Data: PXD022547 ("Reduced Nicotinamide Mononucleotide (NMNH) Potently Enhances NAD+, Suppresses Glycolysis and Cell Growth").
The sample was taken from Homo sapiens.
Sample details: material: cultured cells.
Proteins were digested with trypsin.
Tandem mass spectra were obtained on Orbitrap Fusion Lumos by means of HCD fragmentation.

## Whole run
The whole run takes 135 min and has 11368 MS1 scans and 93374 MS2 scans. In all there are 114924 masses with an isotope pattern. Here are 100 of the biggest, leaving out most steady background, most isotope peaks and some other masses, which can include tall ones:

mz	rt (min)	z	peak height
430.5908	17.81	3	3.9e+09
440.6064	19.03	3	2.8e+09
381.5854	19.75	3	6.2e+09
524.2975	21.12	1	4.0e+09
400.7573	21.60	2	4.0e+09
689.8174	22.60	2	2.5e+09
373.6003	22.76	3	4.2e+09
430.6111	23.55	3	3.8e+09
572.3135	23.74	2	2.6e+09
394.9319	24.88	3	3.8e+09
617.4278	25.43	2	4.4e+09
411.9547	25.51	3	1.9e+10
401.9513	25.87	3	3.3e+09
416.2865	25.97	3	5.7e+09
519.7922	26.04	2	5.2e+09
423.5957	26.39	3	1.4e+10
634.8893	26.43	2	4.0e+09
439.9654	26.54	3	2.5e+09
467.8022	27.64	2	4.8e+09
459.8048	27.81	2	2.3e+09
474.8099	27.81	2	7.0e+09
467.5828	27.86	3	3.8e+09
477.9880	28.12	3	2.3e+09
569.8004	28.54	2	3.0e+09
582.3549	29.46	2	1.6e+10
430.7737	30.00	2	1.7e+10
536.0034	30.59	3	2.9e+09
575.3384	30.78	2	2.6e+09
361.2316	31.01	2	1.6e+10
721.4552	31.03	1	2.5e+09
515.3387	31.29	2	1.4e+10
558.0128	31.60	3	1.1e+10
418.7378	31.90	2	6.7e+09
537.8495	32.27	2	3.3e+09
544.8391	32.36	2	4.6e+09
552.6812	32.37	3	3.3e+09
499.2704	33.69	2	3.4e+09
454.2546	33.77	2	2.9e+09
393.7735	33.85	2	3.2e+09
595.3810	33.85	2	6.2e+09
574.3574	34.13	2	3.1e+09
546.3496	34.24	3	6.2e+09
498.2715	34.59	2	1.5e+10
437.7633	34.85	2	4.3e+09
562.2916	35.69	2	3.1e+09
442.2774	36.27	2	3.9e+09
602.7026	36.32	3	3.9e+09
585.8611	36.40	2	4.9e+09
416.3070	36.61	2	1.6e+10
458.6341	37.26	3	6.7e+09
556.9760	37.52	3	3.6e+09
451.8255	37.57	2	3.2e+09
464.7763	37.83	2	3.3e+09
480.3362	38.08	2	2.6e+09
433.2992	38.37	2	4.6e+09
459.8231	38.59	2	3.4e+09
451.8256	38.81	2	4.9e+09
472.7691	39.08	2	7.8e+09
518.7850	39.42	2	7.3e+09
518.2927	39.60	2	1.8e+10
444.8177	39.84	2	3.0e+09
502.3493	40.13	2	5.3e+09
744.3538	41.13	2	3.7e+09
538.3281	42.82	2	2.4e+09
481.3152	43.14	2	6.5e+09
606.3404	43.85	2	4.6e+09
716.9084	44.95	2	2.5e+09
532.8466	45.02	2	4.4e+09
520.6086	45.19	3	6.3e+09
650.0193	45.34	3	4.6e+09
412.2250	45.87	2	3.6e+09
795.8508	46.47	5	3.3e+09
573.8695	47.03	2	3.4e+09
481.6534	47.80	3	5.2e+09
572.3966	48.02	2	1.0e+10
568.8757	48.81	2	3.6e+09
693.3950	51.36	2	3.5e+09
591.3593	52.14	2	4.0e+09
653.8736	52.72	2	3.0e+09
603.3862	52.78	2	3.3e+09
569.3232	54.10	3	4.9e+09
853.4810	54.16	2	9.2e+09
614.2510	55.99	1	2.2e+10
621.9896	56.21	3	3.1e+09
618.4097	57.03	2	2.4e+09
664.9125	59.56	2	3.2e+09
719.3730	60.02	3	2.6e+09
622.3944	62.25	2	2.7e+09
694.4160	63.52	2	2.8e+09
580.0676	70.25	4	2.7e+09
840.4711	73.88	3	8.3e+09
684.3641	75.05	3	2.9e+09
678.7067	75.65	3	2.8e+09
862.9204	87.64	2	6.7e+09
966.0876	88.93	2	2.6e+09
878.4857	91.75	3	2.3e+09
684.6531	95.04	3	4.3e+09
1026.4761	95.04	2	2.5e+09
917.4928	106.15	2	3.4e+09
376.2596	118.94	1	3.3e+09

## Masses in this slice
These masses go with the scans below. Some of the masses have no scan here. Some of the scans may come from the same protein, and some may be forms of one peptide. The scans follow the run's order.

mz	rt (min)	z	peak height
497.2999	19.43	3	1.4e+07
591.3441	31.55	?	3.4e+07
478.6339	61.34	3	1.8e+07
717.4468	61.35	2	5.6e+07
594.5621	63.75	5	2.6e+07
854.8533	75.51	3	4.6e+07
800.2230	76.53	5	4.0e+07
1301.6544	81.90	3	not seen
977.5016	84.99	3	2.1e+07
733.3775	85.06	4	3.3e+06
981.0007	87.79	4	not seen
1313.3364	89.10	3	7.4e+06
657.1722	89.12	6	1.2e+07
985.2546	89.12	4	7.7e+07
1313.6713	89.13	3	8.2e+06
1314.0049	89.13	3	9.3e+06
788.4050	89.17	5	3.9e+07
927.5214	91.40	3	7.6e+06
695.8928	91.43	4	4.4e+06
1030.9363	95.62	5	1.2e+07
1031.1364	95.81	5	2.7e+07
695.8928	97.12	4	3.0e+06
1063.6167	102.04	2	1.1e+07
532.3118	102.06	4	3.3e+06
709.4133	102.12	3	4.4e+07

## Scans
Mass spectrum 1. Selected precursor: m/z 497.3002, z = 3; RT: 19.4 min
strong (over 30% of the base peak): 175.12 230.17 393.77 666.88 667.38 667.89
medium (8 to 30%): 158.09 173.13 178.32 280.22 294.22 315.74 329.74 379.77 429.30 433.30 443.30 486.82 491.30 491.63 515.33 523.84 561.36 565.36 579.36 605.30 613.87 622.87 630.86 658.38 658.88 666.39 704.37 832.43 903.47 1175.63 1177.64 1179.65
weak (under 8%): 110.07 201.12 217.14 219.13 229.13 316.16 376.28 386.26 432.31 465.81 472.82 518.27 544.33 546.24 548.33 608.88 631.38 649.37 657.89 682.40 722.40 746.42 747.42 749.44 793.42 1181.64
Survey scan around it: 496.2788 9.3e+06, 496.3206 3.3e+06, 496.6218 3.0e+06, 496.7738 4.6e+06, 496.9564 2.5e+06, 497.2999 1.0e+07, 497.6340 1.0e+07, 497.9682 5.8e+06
Assignment: (tmt)-K(tmt)AQVSGQSAR (almost certain, 99%)
Identified fragments:
  175.12 y(1)+
  518.27 y(5)+
  605.30 y(6)+
  704.37 y(7)+
  832.43 y(8)+
  903.47 y(9)+
  294.22 b(1)++
  329.74 b(2)++
  393.77 b(3)++
  443.30 b(4)++
  486.82 b(5)++
  515.33 b(6)++
  579.36 b(7)++
  622.87 b(8)++
  158.09 y(1)-NH3+
  229.13 y(2)-NH3+
  316.16 y(3)-NH3+
  613.87 b(8)-H2O++
  491.30 prec-H2O+++
  491.63 prec-NH3+++
  230.17 tag ion

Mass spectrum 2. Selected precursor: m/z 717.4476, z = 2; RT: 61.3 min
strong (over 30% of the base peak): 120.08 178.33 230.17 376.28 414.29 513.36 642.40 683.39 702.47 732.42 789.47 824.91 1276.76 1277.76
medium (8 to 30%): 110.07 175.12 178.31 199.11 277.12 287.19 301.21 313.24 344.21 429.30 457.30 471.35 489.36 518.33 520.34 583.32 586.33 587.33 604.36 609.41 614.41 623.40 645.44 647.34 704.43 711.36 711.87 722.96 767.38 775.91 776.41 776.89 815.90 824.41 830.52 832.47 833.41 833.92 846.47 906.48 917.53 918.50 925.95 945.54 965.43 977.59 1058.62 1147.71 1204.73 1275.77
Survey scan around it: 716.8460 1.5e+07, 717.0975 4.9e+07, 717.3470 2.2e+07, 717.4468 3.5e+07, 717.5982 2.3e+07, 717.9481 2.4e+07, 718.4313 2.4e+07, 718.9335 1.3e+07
Assignment: (tmt)-GGLFQGGVLK(tmt) (almost certain, 99%)
Identified fragments:
  376.28 y(1)+
  489.36 y(2)+
  702.47 y(5)+
  830.52 y(6)+
  977.59 y(7)+
  1147.71 y(9)+
  287.19 b(1)+
  344.21 b(2)+
  457.30 b(3)+
  604.36 b(4)+
  732.42 b(5)+
  846.47 b(7)+
  945.54 b(8)+
  1058.62 b(9)+
  471.35 y(2)-H2O+
  429.30 a(3)+
  704.43 a(5)+
  120.08 imm(F)
  230.17 tag ion

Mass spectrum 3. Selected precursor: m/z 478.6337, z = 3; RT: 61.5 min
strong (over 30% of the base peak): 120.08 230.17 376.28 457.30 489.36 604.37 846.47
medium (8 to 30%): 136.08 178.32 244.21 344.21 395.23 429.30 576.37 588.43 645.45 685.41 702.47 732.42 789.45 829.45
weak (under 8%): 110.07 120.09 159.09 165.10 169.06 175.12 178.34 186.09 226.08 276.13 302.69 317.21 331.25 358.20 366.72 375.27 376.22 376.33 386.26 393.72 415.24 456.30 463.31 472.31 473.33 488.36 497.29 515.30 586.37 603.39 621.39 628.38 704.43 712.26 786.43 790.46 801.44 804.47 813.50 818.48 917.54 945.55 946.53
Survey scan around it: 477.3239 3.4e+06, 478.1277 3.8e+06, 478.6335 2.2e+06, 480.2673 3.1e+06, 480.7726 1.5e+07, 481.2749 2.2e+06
The same neutral mass as scan 2, in a different charge state and at about the same time. Recurring here: that scan's b(2)+, b(3)+, b(4)+, b(5)+, b(7)+, y(1)+, y(2)+ and y(5)+.
Assignment: (tmt)-GGLFQGGVLK(tmt) (almost certain, 99%)
Identified fragments:
  376.28 y(1)+
  489.36 y(2)+
  588.43 y(3)+
  645.45 y(4)+
  702.47 y(5)+
  344.21 b(2)+
  457.30 b(3)+
  604.37 b(4)+
  732.42 b(5)+
  789.45 b(6)+
  846.47 b(7)+
  813.50 y(6)-NH3+
  829.45 b(7)-NH3+
  429.30 a(3)+
  576.37 a(4)+
  704.43 a(5)+
  818.48 a(7)+
  186.09 internal-QG
  276.13 internal-FQ
  120.08 imm(F)
  230.17 tag ion

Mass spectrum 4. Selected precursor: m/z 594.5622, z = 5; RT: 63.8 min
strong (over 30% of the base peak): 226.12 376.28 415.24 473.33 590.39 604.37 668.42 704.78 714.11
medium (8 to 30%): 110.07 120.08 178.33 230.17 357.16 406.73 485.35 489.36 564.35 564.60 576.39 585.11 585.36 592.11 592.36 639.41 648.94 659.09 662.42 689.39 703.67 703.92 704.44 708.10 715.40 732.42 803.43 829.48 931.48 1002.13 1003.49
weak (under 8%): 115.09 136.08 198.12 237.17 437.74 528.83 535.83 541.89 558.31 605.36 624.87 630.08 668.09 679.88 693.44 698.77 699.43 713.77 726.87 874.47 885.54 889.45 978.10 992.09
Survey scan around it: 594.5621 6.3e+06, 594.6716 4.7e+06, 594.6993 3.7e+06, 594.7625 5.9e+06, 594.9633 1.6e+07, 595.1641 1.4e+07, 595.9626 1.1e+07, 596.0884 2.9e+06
Assignment: (tmt)-LIK(tmt)GVIVDK(tmt)DFSHPQMPK(tmt) (almost certain, 99%)
Identified fragments:
  376.28 y(1)+
  473.33 y(2)+
  237.17 y(2)++
  604.37 y(3)+
  732.42 y(4)+
  829.48 y(5)+
  415.24 y(5)++
  558.31 y(10)+++
  485.35 b(5)++
  541.89 b(6)++
  648.94 b(8)++
  590.39 b(10)+++
  639.41 b(11)+++
  1002.13 b(12)++
  668.42 b(12)+++
  714.11 b(13)+++
  715.40 y(4)-NH3+
  406.73 y(5)-NH3++
  198.12 internal-PQ-CO
  226.12 internal-PQ
  357.16 internal-PQM
  110.07 imm(H)
  120.08 imm(F)
  230.17 tag ion

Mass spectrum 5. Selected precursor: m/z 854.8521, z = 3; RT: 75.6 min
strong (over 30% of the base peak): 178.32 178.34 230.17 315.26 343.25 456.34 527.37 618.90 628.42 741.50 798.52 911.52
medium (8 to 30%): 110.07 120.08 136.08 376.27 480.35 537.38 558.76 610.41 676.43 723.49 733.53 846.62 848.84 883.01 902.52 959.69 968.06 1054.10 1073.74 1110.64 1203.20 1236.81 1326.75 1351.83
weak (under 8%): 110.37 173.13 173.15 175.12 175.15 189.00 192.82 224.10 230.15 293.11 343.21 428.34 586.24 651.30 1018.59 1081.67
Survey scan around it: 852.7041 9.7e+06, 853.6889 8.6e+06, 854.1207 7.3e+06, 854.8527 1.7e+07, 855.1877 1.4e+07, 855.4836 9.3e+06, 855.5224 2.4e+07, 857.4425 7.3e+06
Assignment: unidentified

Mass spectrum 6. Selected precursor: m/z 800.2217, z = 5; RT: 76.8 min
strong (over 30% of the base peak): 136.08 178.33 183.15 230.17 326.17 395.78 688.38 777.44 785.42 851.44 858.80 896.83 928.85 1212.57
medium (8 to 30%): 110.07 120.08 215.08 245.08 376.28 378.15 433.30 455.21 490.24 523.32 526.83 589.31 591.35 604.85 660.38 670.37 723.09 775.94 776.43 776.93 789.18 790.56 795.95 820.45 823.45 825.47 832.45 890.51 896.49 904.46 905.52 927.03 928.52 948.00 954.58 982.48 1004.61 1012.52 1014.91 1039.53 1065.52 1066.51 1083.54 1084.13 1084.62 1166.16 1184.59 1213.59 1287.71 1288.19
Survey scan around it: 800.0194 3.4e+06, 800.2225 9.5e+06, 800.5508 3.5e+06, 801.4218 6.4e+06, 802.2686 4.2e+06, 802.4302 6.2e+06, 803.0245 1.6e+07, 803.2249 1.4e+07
Assignment: no confident match

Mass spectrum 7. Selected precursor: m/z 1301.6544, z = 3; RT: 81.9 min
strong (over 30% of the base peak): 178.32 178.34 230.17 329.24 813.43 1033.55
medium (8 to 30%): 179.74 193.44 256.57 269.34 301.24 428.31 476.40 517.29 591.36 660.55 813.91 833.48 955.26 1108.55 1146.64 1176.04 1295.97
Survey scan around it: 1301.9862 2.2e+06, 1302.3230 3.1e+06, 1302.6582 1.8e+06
Assignment: (tmt)-VVYGGGAAEISC(cam)ALAVSQEADK(tmt)C(cam)PTLEQYAMR (highly likely, 90%)
Identified fragments:
  1108.55 y(9)+
  813.43 y(11)++
  329.24 b(1)+
  428.31 b(2)+
  591.36 b(3)+
  833.48 b(7)+
  1033.55 b(9)+
  1146.64 b(10)+
  301.24 a(1)+
  1295.97 prec-NH3+++
  230.17 tag ion

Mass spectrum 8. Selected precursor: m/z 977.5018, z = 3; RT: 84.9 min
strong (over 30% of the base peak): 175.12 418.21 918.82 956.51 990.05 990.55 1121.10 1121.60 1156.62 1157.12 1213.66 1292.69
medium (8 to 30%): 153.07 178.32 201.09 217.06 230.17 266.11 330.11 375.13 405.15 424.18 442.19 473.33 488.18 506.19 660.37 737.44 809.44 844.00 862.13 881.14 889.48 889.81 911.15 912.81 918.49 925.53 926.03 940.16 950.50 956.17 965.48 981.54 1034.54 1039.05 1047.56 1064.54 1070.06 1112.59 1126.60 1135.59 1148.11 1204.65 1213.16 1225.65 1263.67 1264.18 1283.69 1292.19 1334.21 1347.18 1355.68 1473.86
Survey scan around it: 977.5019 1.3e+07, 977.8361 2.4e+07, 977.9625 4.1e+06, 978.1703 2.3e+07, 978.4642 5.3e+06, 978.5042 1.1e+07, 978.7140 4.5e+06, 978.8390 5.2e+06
Assignment: (ac)-ASM(ox)GTLAFDEYGRPFLIIK(tmt)DQDR (almost certain, 99%)
Identified fragments:
  175.12 y(1)+
  418.21 y(3)+
  1473.86 y(10)+
  737.44 y(10)++
  844.00 y(12)++
  925.53 y(13)++
  990.05 y(14)++
  1047.56 y(15)++
  1121.10 y(16)++
  1156.62 y(17)++
  1213.16 y(18)++
  1263.67 y(19)++
  1292.19 y(20)++
  201.09 b(2)+
  405.15 b(4)+
  506.19 b(5)+
  981.54 y(14)-NH3++
  1039.05 y(15)-NH3++
  1112.59 y(16)-NH3++
  1148.11 y(17)-NH3++
  1204.65 y(18)-NH3++
  1283.69 y(20)-NH3++
  330.11 b(3)-H2O+
  442.19 b(5)-CH4SO+
  488.18 b(5)-H2O+
  956.17 prec-CH4SO+++
  230.17 tag ion
  926.03 y(13)++ isotope
  990.55 y(14)++ isotope
  1121.60 y(16)++ isotope
  1157.12 y(17)++ isotope
  1213.66 y(18)++ isotope
  1292.69 y(20)++ isotope

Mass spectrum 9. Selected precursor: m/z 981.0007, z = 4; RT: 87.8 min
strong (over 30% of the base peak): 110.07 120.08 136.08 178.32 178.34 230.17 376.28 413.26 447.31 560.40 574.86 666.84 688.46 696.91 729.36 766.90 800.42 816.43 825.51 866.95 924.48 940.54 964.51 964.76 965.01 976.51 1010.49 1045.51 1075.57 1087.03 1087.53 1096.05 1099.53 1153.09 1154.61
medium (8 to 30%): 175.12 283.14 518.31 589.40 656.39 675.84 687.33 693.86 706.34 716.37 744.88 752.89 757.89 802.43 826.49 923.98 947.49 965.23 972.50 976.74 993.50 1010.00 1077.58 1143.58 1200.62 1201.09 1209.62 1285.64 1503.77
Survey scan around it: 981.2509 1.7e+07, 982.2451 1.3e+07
Assignment: (tmt)-MMVDK(tmt)DGDVTVTN(-nh3)DGATILSMMDVDHQIAK(tmt) (less likely, 35%)
Identified fragments:
  376.28 y(1)+
  447.31 y(2)+
  560.40 y(3)+
  688.46 y(4)+
  825.51 y(5)+
  413.26 y(5)++
  940.54 y(6)+
  1503.77 y(11)+
  706.34 b(4)+
  675.84 b(8)++
  924.48 b(13)++
  1010.49 b(15)++
  1153.09 b(18)++
  1209.62 b(19)++
  800.42 y(12)-NH3++
  666.84 b(8)-H2O++
  716.37 b(9)-H2O++
  766.90 b(10)-H2O++
  816.43 b(11)-H2O++
  866.95 b(12)-H2O++
  1087.53 b(17)-H2O++
  1200.62 b(19)-H2O++
  1201.09 b(19)-NH3++
  976.51 prec-H2O++++
  976.74 prec-NH3++++
  110.07 imm(H)
  230.17 tag ion

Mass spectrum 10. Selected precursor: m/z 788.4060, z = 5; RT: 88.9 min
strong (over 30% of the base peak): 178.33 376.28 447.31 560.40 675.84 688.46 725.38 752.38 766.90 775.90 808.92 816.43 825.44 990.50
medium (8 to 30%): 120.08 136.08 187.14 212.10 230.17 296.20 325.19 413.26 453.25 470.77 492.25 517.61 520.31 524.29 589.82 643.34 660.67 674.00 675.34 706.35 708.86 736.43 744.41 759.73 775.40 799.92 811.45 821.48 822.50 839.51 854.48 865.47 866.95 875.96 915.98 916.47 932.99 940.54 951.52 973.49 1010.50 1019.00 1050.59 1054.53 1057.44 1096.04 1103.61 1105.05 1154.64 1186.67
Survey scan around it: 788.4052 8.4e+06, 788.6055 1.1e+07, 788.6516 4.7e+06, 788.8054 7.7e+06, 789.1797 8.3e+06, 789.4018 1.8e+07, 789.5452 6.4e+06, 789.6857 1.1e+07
Assignment: (tmt)-MMVDK(tmt)DGDVTVTNDGATILSMMDVDHQIAK(tmt) (almost certain, 99%)
Identified fragments:
  376.28 y(1)+
  447.31 y(2)+
  560.40 y(3)+
  688.46 y(4)+
  413.26 y(5)++
  940.54 y(6)+
  470.77 y(6)++
  520.31 y(7)++
  1154.64 y(8)+
  643.34 y(9)++
  708.86 y(10)++
  752.38 y(11)++
  808.92 y(12)++
  865.47 y(13)++
  915.98 y(14)++
  951.52 y(15)++
  492.25 b(2)+
  706.35 b(4)+
  589.82 b(6)++
  675.84 b(8)++
  725.38 b(9)++
  775.90 b(10)++
  825.44 b(11)++
  875.96 b(12)++
  932.99 b(13)++
  990.50 b(14)++
  1019.00 b(15)++
  1054.53 b(16)++
  1105.05 b(17)++
  799.92 y(12)-H2O++
  766.90 b(10)-H2O++
  816.43 b(11)-H2O++
  866.95 b(12)-H2O++
  1010.50 b(15)-NH3++
  1096.04 b(17)-H2O++
  230.17 tag ion

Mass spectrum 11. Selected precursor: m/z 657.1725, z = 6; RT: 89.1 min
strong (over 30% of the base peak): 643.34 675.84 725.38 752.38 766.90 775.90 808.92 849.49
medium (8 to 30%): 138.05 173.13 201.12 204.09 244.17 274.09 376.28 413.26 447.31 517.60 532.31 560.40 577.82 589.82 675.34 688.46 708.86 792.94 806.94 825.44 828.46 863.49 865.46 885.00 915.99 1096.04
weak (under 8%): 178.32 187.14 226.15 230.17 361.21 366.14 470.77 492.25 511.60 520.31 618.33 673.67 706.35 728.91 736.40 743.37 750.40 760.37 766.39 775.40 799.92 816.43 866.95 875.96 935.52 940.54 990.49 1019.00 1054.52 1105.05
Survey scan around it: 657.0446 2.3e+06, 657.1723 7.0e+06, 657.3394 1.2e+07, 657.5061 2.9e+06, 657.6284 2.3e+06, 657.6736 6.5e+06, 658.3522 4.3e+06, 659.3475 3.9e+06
Same neutral mass as scan 10, in a different charge state and at about the same time. The peaks in common include scan 10's y(6)++, y(7)++, y(9)++, y(10)++, y(11)++, y(12)++, y(13)++ and y(14)++.
Assignment: (tmt)-MMVDK(tmt)DGDVTVTNDGATILSMMDVDHQIAK(tmt) (almost certain, 99%)
Identified fragments:
  376.28 y(1)+
  447.31 y(2)+
  560.40 y(3)+
  688.46 y(4)+
  413.26 y(5)++
  940.54 y(6)+
  470.77 y(6)++
  520.31 y(7)++
  577.82 y(8)++
  643.34 y(9)++
  708.86 y(10)++
  752.38 y(11)++
  808.92 y(12)++
  865.46 y(13)++
  915.99 y(14)++
  361.21 b(1)+
  492.25 b(2)+
  706.35 b(4)+
  532.31 b(5)++
  589.82 b(6)++
  618.33 b(7)++
  675.84 b(8)++
  725.38 b(9)++
  775.90 b(10)++
  825.44 b(11)++
  875.96 b(12)++
  990.49 b(14)++
  1019.00 b(15)++
  1054.52 b(16)++
  1105.05 b(17)++
  743.37 y(11)-H2O++
  799.92 y(12)-H2O++
  766.90 b(10)-H2O++
  816.43 b(11)-H2O++
  866.95 b(12)-H2O++
  1096.04 b(17)-H2O++
  173.13 internal-VT-CO
  201.12 internal-VT
  230.17 tag ion

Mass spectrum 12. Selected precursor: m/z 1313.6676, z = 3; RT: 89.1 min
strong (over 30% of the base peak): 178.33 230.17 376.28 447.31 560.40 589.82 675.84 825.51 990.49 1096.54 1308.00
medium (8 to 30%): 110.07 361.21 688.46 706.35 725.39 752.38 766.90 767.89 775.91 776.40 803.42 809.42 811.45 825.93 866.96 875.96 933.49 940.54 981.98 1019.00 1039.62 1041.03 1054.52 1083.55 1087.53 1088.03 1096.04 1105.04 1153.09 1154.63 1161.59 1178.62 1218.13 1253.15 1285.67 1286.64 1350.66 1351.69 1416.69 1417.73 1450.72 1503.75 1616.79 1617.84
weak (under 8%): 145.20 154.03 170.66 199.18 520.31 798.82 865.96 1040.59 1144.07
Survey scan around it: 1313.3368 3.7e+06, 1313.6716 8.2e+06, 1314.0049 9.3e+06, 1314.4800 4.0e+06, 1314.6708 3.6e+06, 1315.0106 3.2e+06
Assignment: (tmt)-MMVDK(tmt)DGDVTVTNDGATILSMMDVDHQIAK(tmt) selected as M+1 (almost certain, 99%)
Identified fragments:
  376.28 y(1)+
  447.31 y(2)+
  560.40 y(3)+
  688.46 y(4)+
  825.51 y(5)+
  940.54 y(6)+
  1039.62 y(7)+
  520.31 y(7)++
  1154.63 y(8)+
  1285.67 y(9)+
  1416.69 y(10)+
  1503.75 y(11)+
  752.38 y(11)++
  361.21 b(1)+
  706.35 b(4)+
  1178.62 b(6)+
  589.82 b(6)++
  1350.66 b(8)+
  675.84 b(8)++
  725.39 b(9)++
  775.91 b(10)++
  875.96 b(12)++
  990.49 b(14)++
  1019.00 b(15)++
  1054.52 b(16)++
  1105.04 b(17)++
  1161.59 b(18)++
  1218.13 b(19)++
  766.90 b(10)-H2O++
  866.96 b(12)-H2O++
  981.98 b(14)-NH3++
  1096.04 b(17)-H2O++
  1096.54 b(17)-NH3++
  1153.09 b(18)-NH3++
  1253.15 b(20)-NH3++
  1616.79 b(26)-H2O++
  110.07 imm(H)
  230.17 tag ion

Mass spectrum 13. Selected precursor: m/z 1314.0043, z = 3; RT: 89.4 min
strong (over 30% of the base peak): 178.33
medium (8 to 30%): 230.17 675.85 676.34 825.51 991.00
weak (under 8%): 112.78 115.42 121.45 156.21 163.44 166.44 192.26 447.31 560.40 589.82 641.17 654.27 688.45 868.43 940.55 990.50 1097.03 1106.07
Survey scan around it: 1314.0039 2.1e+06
Assignment: (tmt)-MMVDK(tmt)DGDVTVTNDGATILSMMDVDHQIAK(tmt) selected as M+2 (highly likely, 85%)
Identified fragments:
  447.31 y(2)+
  560.40 y(3)+
  688.45 y(4)+
  825.51 y(5)+
  940.55 y(6)+
  589.82 b(6)++
  675.85 b(8)++
  990.50 b(14)++
  230.17 tag ion
  991.00 b(14)++ isotope

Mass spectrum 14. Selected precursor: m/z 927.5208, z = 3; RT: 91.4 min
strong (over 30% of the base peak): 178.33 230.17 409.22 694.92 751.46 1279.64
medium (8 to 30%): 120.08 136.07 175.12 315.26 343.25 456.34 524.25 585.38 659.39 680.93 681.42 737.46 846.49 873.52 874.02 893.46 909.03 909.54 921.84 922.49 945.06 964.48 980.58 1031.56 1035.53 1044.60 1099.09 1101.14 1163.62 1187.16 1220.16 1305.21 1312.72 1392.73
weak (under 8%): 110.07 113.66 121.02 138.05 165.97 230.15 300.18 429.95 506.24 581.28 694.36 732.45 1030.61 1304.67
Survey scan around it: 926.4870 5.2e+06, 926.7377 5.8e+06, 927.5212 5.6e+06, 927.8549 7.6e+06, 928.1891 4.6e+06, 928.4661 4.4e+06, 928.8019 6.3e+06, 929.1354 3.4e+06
Assignment: (tmt)-LLEFNQGK(tmt)LPFAAAQIGN(deam)SFR (almost certain, 99%)
Identified fragments:
  175.12 y(1)+
  409.22 y(3)+
  524.25 y(4)+
  581.28 y(5)+
  694.36 y(6)+
  893.46 y(8)+
  964.48 y(9)+
  1035.53 y(10)+
  1279.64 y(12)+
  1392.73 y(13)+
  343.25 b(1)+
  456.34 b(2)+
  585.38 b(3)+
  732.45 b(4)+
  846.49 b(5)+
  1031.56 b(7)+
  694.92 b(8)++
  751.46 b(9)++
  873.52 b(11)++
  909.03 b(12)++
  506.24 y(4)-H2O+
  315.26 a(1)+
  921.84 prec-NH3+++
  120.08 imm(F)
  230.17 tag ion
  874.02 b(11)++ isotope

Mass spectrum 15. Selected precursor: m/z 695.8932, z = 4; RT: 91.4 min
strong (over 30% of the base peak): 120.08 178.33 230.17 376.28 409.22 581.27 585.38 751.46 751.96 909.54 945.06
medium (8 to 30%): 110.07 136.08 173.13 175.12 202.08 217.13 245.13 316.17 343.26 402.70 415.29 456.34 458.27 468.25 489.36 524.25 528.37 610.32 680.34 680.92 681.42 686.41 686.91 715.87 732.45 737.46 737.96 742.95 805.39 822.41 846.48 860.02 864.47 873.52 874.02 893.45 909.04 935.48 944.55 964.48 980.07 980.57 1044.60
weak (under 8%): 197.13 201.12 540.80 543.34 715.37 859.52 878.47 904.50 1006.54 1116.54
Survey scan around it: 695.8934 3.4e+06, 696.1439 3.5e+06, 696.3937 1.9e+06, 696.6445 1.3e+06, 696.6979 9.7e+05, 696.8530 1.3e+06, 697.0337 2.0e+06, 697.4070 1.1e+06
Same neutral mass as scan 14, at another charge and at about the same time. Recurring here: that scan's b(11)++, b(12)++, y(1)+, y(3)+, y(4)+, y(5)+, y(8)+ and y(9)+.
Assignment: (tmt)-LLEFNQGK(tmt)LPFAAAQIGN(deam)SFR (almost certain, 99%)
Identified fragments:
  175.12 y(1)+
  409.22 y(3)+
  524.25 y(4)+
  581.27 y(5)+
  822.41 y(7)+
  893.45 y(8)+
  964.48 y(9)+
  343.26 b(1)+
  456.34 b(2)+
  585.38 b(3)+
  732.45 b(4)+
  846.48 b(5)+
  751.46 b(9)++
  873.52 b(11)++
  909.04 b(12)++
  944.55 b(13)++
  980.07 b(14)++
  805.39 y(7)-NH3+
  402.70 y(7)-H2O++
  686.41 b(8)-NH3++
  742.95 b(9)-NH3++
  217.13 internal-PF-CO
  245.13 internal-PF
  316.17 internal-PFA
  415.29 internal-GK(tmt)
  528.37 internal-GK(tmt)L
  543.34 internal-QGK(tmt)
  120.08 imm(F)
  230.17 tag ion
  686.91 b(8)-NH3++ isotope
  751.96 b(9)++ isotope
  874.02 b(11)++ isotope
  909.54 b(12)++ isotope
  945.06 b(13)++ isotope
  980.57 b(14)++ isotope

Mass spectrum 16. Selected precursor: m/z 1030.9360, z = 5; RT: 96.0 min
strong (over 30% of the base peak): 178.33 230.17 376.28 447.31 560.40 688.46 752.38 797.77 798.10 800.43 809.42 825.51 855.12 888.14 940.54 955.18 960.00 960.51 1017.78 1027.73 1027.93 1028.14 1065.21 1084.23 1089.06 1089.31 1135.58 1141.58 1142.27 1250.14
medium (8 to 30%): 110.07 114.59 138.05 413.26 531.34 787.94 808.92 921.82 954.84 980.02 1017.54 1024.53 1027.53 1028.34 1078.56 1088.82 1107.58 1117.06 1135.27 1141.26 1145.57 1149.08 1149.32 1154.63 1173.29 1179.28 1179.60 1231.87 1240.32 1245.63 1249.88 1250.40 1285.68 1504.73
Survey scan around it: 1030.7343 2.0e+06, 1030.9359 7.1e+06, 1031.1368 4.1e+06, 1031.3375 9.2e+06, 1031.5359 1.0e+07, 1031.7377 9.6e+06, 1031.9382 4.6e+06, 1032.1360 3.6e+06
Relative to scan 10, the neutral mass is about 1212.65 Da heavier. The peaks in common include scan 10's y(2)+, y(3)+, y(4)+, y(5)++, y(6)+, y(8)+, y(11)++ and y(12)++.
Assignment: (tmt)-TSLGPN(deam)GLDK(tmt)MMVDK(tmt)DGDVTVTNDGATILSMMDVDHQIAK(tmt) (highly likely, 95%)
Identified fragments:
  376.28 y(1)+
  447.31 y(2)+
  560.40 y(3)+
  688.46 y(4)+
  825.51 y(5)+
  413.26 y(5)++
  940.54 y(6)+
  1154.63 y(8)+
  1285.68 y(9)+
  752.38 y(11)++
  808.92 y(12)++
  980.02 y(16)++
  531.34 b(3)+
  800.43 b(6)+
  960.00 b(14)++
  797.77 b(16)+++
  855.12 b(18)+++
  888.14 b(19)+++
  921.82 b(20)+++
  954.84 b(21)+++
  1107.58 b(26)+++
  1141.26 b(27)+++
  1027.53 prec-NH3^5
  110.07 imm(H)
  230.17 tag ion
  798.10 b(16)+++ isotope
  809.42 y(12)++ isotope
  955.18 b(21)+++ isotope
  960.51 b(14)++ isotope
  1027.73 prec-NH3^5 isotope
  1027.93 prec-NH3^5 2nd isotope
  1028.14 prec-NH3^5 3rd isotope

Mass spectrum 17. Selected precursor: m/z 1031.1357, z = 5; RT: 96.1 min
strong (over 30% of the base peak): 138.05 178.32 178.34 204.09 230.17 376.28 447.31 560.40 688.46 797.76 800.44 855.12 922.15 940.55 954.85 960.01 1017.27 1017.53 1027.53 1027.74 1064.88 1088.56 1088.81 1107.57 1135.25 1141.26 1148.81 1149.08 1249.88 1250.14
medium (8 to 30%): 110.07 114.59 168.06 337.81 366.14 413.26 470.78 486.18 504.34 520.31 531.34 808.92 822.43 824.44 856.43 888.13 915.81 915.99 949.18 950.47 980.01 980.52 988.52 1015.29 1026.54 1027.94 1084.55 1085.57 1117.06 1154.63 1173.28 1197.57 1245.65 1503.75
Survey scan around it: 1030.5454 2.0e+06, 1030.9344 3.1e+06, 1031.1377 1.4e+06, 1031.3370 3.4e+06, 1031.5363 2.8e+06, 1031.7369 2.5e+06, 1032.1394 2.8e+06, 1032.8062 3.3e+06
Assignment: (tmt)-TSLGPN(deam)GLDK(tmt)MMVDK(tmt)DGDVTVTNDGATILSMMDVDHQIAK(tmt) selected as M+1 (highly likely, 90%)
Identified fragments:
  376.28 y(1)+
  447.31 y(2)+
  560.40 y(3)+
  688.46 y(4)+
  413.26 y(5)++
  940.55 y(6)+
  470.78 y(6)++
  520.31 y(7)++
  1154.63 y(8)+
  1503.75 y(11)+
  808.92 y(12)++
  915.99 y(14)++
  980.01 y(16)++
  531.34 b(3)+
  800.44 b(6)+
  1085.57 b(9)+
  960.01 b(14)++
  797.76 b(16)+++
  855.12 b(18)+++
  888.13 b(19)+++
  954.85 b(21)+++
  988.52 b(22)+++
  1026.54 b(23)+++
  1064.88 b(24)+++
  1107.57 b(26)+++
  1141.26 b(27)+++
  1245.65 b(30)+++
  1027.53 prec-NH3^5
  110.07 imm(H)
  230.17 tag ion
  1027.74 prec-NH3^5 isotope
  1027.94 prec-NH3^5 2nd isotope

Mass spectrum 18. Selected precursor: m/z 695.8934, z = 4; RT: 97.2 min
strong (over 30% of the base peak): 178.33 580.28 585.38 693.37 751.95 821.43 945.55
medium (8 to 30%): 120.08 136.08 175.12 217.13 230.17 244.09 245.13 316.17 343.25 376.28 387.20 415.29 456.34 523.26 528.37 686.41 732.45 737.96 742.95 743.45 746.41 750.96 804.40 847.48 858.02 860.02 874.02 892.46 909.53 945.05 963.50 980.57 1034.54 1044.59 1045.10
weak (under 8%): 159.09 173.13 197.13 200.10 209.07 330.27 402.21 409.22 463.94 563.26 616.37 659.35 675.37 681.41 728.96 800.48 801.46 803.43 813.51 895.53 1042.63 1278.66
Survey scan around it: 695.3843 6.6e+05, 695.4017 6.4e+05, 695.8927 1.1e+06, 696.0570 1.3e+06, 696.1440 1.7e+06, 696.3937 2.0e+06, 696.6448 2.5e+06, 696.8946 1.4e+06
Same precursor as scan 15, but 6 min later. A modification may sit on another residue here, which would move the fragments between the two sites. The peaks in common include that scan's b(1)+, b(2)+, b(3)+, b(4)+, y(1)+ and y(3)+.
Assignment: (tmt)-LLEFN(deam)QGK(tmt)LPFAAAQIGNSFR (almost certain, 98%)
Identified fragments:
  175.12 y(1)+
  409.22 y(3)+
  523.26 y(4)+
  580.28 y(5)+
  693.37 y(6)+
  821.43 y(7)+
  892.46 y(8)+
  963.50 y(9)+
  1034.54 y(10)+
  1278.66 y(12)+
  343.25 b(1)+
  456.34 b(2)+
  585.38 b(3)+
  732.45 b(4)+
  847.48 b(5)+
  751.95 b(9)++
  800.48 b(10)++
  874.02 b(11)++
  909.53 b(12)++
  945.05 b(13)++
  980.57 b(14)++
  1044.59 b(15)++
  563.26 y(5)-NH3+
  804.40 y(7)-NH3+
  402.21 y(7)-H2O++
  686.41 b(8)-H2O++
  742.95 b(9)-H2O++
  743.45 b(9)-NH3++
  200.10 internal-AQ
  217.13 internal-PF-CO
  244.09 internal-N(deam)Q
  245.13 internal-PF
  316.17 internal-PFA
  387.20 internal-PFAA
  415.29 internal-GK(tmt)
  528.37 internal-GK(tmt)L
  120.08 imm(F)
  230.17 tag ion
  945.55 b(13)++ isotope
  1045.10 b(15)++ isotope

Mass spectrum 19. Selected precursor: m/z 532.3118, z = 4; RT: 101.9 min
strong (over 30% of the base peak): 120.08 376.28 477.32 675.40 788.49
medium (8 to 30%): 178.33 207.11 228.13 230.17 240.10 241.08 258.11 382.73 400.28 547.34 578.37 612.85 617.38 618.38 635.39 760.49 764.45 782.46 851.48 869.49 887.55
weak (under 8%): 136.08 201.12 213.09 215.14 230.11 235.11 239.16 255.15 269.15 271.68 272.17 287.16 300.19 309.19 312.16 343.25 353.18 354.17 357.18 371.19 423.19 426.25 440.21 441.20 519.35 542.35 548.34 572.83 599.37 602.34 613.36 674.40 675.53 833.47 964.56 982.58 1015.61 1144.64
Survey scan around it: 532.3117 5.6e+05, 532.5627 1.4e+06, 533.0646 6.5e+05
Assignment: (tmt)-LGFAGLVQEISFGTTK(tmt) (almost certain, 99%)
Identified fragments:
  376.28 y(1)+
  477.32 y(2)+
  239.16 y(2)++
  578.37 y(3)+
  635.39 y(4)+
  782.46 y(5)+
  869.49 y(6)+
  982.58 y(7)+
  343.25 b(1)+
  400.28 b(2)+
  547.34 b(3)+
  618.38 b(4)+
  675.40 b(5)+
  788.49 b(6)+
  887.55 b(7)+
  1015.61 b(8)+
  617.38 y(4)-H2O+
  309.19 y(4)-H2O++
  764.45 y(5)-H2O+
  382.73 y(5)-H2O++
  851.48 y(6)-H2O+
  426.25 y(6)-H2O++
  964.56 y(7)-H2O+
  519.35 a(3)+
  760.49 a(6)+
  201.12 internal-IS
  207.11 internal-SF-CO
  228.13 internal-VQ
  230.11 internal-QE-CO
  235.11 internal-SF
  240.10 internal-QE-H2O
  258.11 internal-QE
  353.18 internal-QEI-H2O
  357.18 internal-VQE
  371.19 internal-QEI
  120.08 imm(F)
  230.17 tag ion

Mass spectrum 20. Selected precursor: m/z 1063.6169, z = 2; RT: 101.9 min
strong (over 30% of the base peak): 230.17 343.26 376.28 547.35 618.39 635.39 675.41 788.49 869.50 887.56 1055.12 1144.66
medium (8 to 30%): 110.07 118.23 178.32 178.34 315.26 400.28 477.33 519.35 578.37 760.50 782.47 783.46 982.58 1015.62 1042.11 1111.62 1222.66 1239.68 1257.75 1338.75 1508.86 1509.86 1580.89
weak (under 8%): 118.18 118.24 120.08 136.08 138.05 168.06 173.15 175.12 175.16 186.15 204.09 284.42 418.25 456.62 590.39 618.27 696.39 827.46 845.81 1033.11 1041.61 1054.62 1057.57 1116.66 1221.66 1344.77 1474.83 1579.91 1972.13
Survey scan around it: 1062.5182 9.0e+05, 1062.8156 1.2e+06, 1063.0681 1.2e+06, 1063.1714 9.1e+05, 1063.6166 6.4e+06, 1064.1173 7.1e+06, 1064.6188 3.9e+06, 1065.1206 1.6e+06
The same neutral mass as scan 19, in a different charge state and at about the same time. The peaks in common include that scan's b(8)+, y(1)+, y(2)+, y(3)+, y(4)+, y(5)+, y(6)+ and y(7)+.
Assignment: (tmt)-LGFAGLVQEISFGTTK(tmt) (almost certain, 99%)
Identified fragments:
  376.28 y(1)+
  477.33 y(2)+
  578.37 y(3)+
  635.39 y(4)+
  782.47 y(5)+
  869.50 y(6)+
  982.58 y(7)+
  1111.62 y(8)+
  1239.68 y(9)+
  1338.75 y(10)+
  1508.86 y(12)+
  1579.91 y(13)+
  343.26 b(1)+
  400.28 b(2)+
  547.35 b(3)+
  618.39 b(4)+
  675.41 b(5)+
  788.49 b(6)+
  887.56 b(7)+
  1015.62 b(8)+
  1144.66 b(9)+
  1257.75 b(10)+
  1344.77 b(11)+
  1222.66 y(9)-NH3+
  1474.83 b(12)-NH3+
  315.26 a(1)+
  519.35 a(3)+
  590.39 a(4)+
  760.50 a(6)+
  1116.66 a(9)+
  1054.62 prec-H2O++
  1055.12 prec-NH3++
  120.08 imm(F)
  230.17 tag ion
  1509.86 y(12)+ isotope

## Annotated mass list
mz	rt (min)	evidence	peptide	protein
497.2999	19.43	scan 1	(tmt)-K(tmt)AQVSGQSAR	GARS1
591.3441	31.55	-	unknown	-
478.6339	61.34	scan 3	(tmt)-GGLFQGGVLK(tmt)	WIPF2
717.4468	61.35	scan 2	(tmt)-GGLFQGGVLK(tmt)	WIPF2
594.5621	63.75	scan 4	(tmt)-LIK(tmt)GVIVDK(tmt)DFSHPQMPK(tmt)	CCT5
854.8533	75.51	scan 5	unknown	-
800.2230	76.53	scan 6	unknown	-
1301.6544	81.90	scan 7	(tmt)-VVYGGGAAEISC(cam)ALAVSQEADK(tmt)C(cam)PTLEQYAMR	CCT5
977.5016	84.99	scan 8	(ac)-ASM(ox)GTLAFDEYGRPFLIIK(tmt)DQDR	CCT5
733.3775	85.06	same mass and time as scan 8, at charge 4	(ac)-ASM(ox)GTLAFDEYGRPFLIIK(tmt)DQDR	CCT5
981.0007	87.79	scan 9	(tmt)-MMVDK(tmt)DGDVTVTN(-nh3)DGATILSMMDVDHQIAK(tmt) (only a guess)	CCT5, if the peptide is right
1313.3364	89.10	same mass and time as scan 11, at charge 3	(tmt)-MMVDK(tmt)DGDVTVTNDGATILSMMDVDHQIAK(tmt)	CCT5
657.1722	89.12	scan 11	(tmt)-MMVDK(tmt)DGDVTVTNDGATILSMMDVDHQIAK(tmt)	CCT5
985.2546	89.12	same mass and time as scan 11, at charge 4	(tmt)-MMVDK(tmt)DGDVTVTNDGATILSMMDVDHQIAK(tmt)	CCT5
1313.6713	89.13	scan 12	(tmt)-MMVDK(tmt)DGDVTVTNDGATILSMMDVDHQIAK(tmt) selected as M+1	CCT5
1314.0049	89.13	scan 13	(tmt)-MMVDK(tmt)DGDVTVTNDGATILSMMDVDHQIAK(tmt) selected as M+2	CCT5
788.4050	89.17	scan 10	(tmt)-MMVDK(tmt)DGDVTVTNDGATILSMMDVDHQIAK(tmt)	CCT5
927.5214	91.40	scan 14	(tmt)-LLEFNQGK(tmt)LPFAAAQIGN(deam)SFR	GARS1
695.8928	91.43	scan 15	(tmt)-LLEFNQGK(tmt)LPFAAAQIGN(deam)SFR	GARS1
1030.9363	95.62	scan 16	(tmt)-TSLGPN(deam)GLDK(tmt)MMVDK(tmt)DGDVTVTNDGATILSMMDVDHQIAK(tmt)	CCT5
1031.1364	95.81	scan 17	(tmt)-TSLGPN(deam)GLDK(tmt)MMVDK(tmt)DGDVTVTNDGATILSMMDVDHQIAK(tmt) selected as M+1	CCT5
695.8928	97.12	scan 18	(tmt)-LLEFN(deam)QGK(tmt)LPFAAAQIGNSFR	GARS1
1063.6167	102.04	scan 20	(tmt)-LGFAGLVQEISFGTTK(tmt)	CCT5
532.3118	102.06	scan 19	(tmt)-LGFAGLVQEISFGTTK(tmt)	CCT5
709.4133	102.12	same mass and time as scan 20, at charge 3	(tmt)-LGFAGLVQEISFGTTK(tmt)	CCT5

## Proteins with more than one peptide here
- Scans 1, 14, 15 and 18: 2 peptides of Glycine--tRNA ligase (GARS1, P41250). These scans cover residues 311-331 and 379-388 of its 739 residues.
- Scans 4, 7, 8, 10, 11, 12, 13, 16, 17, 19 and 20: 6 peptides of T-complex protein 1 subunit epsilon (CCT5, P48643). These scans cover residues 2-24, 50-89, 224-241, 353-368 and 418-449 of its 541 residues. Scan 9 may belong here too.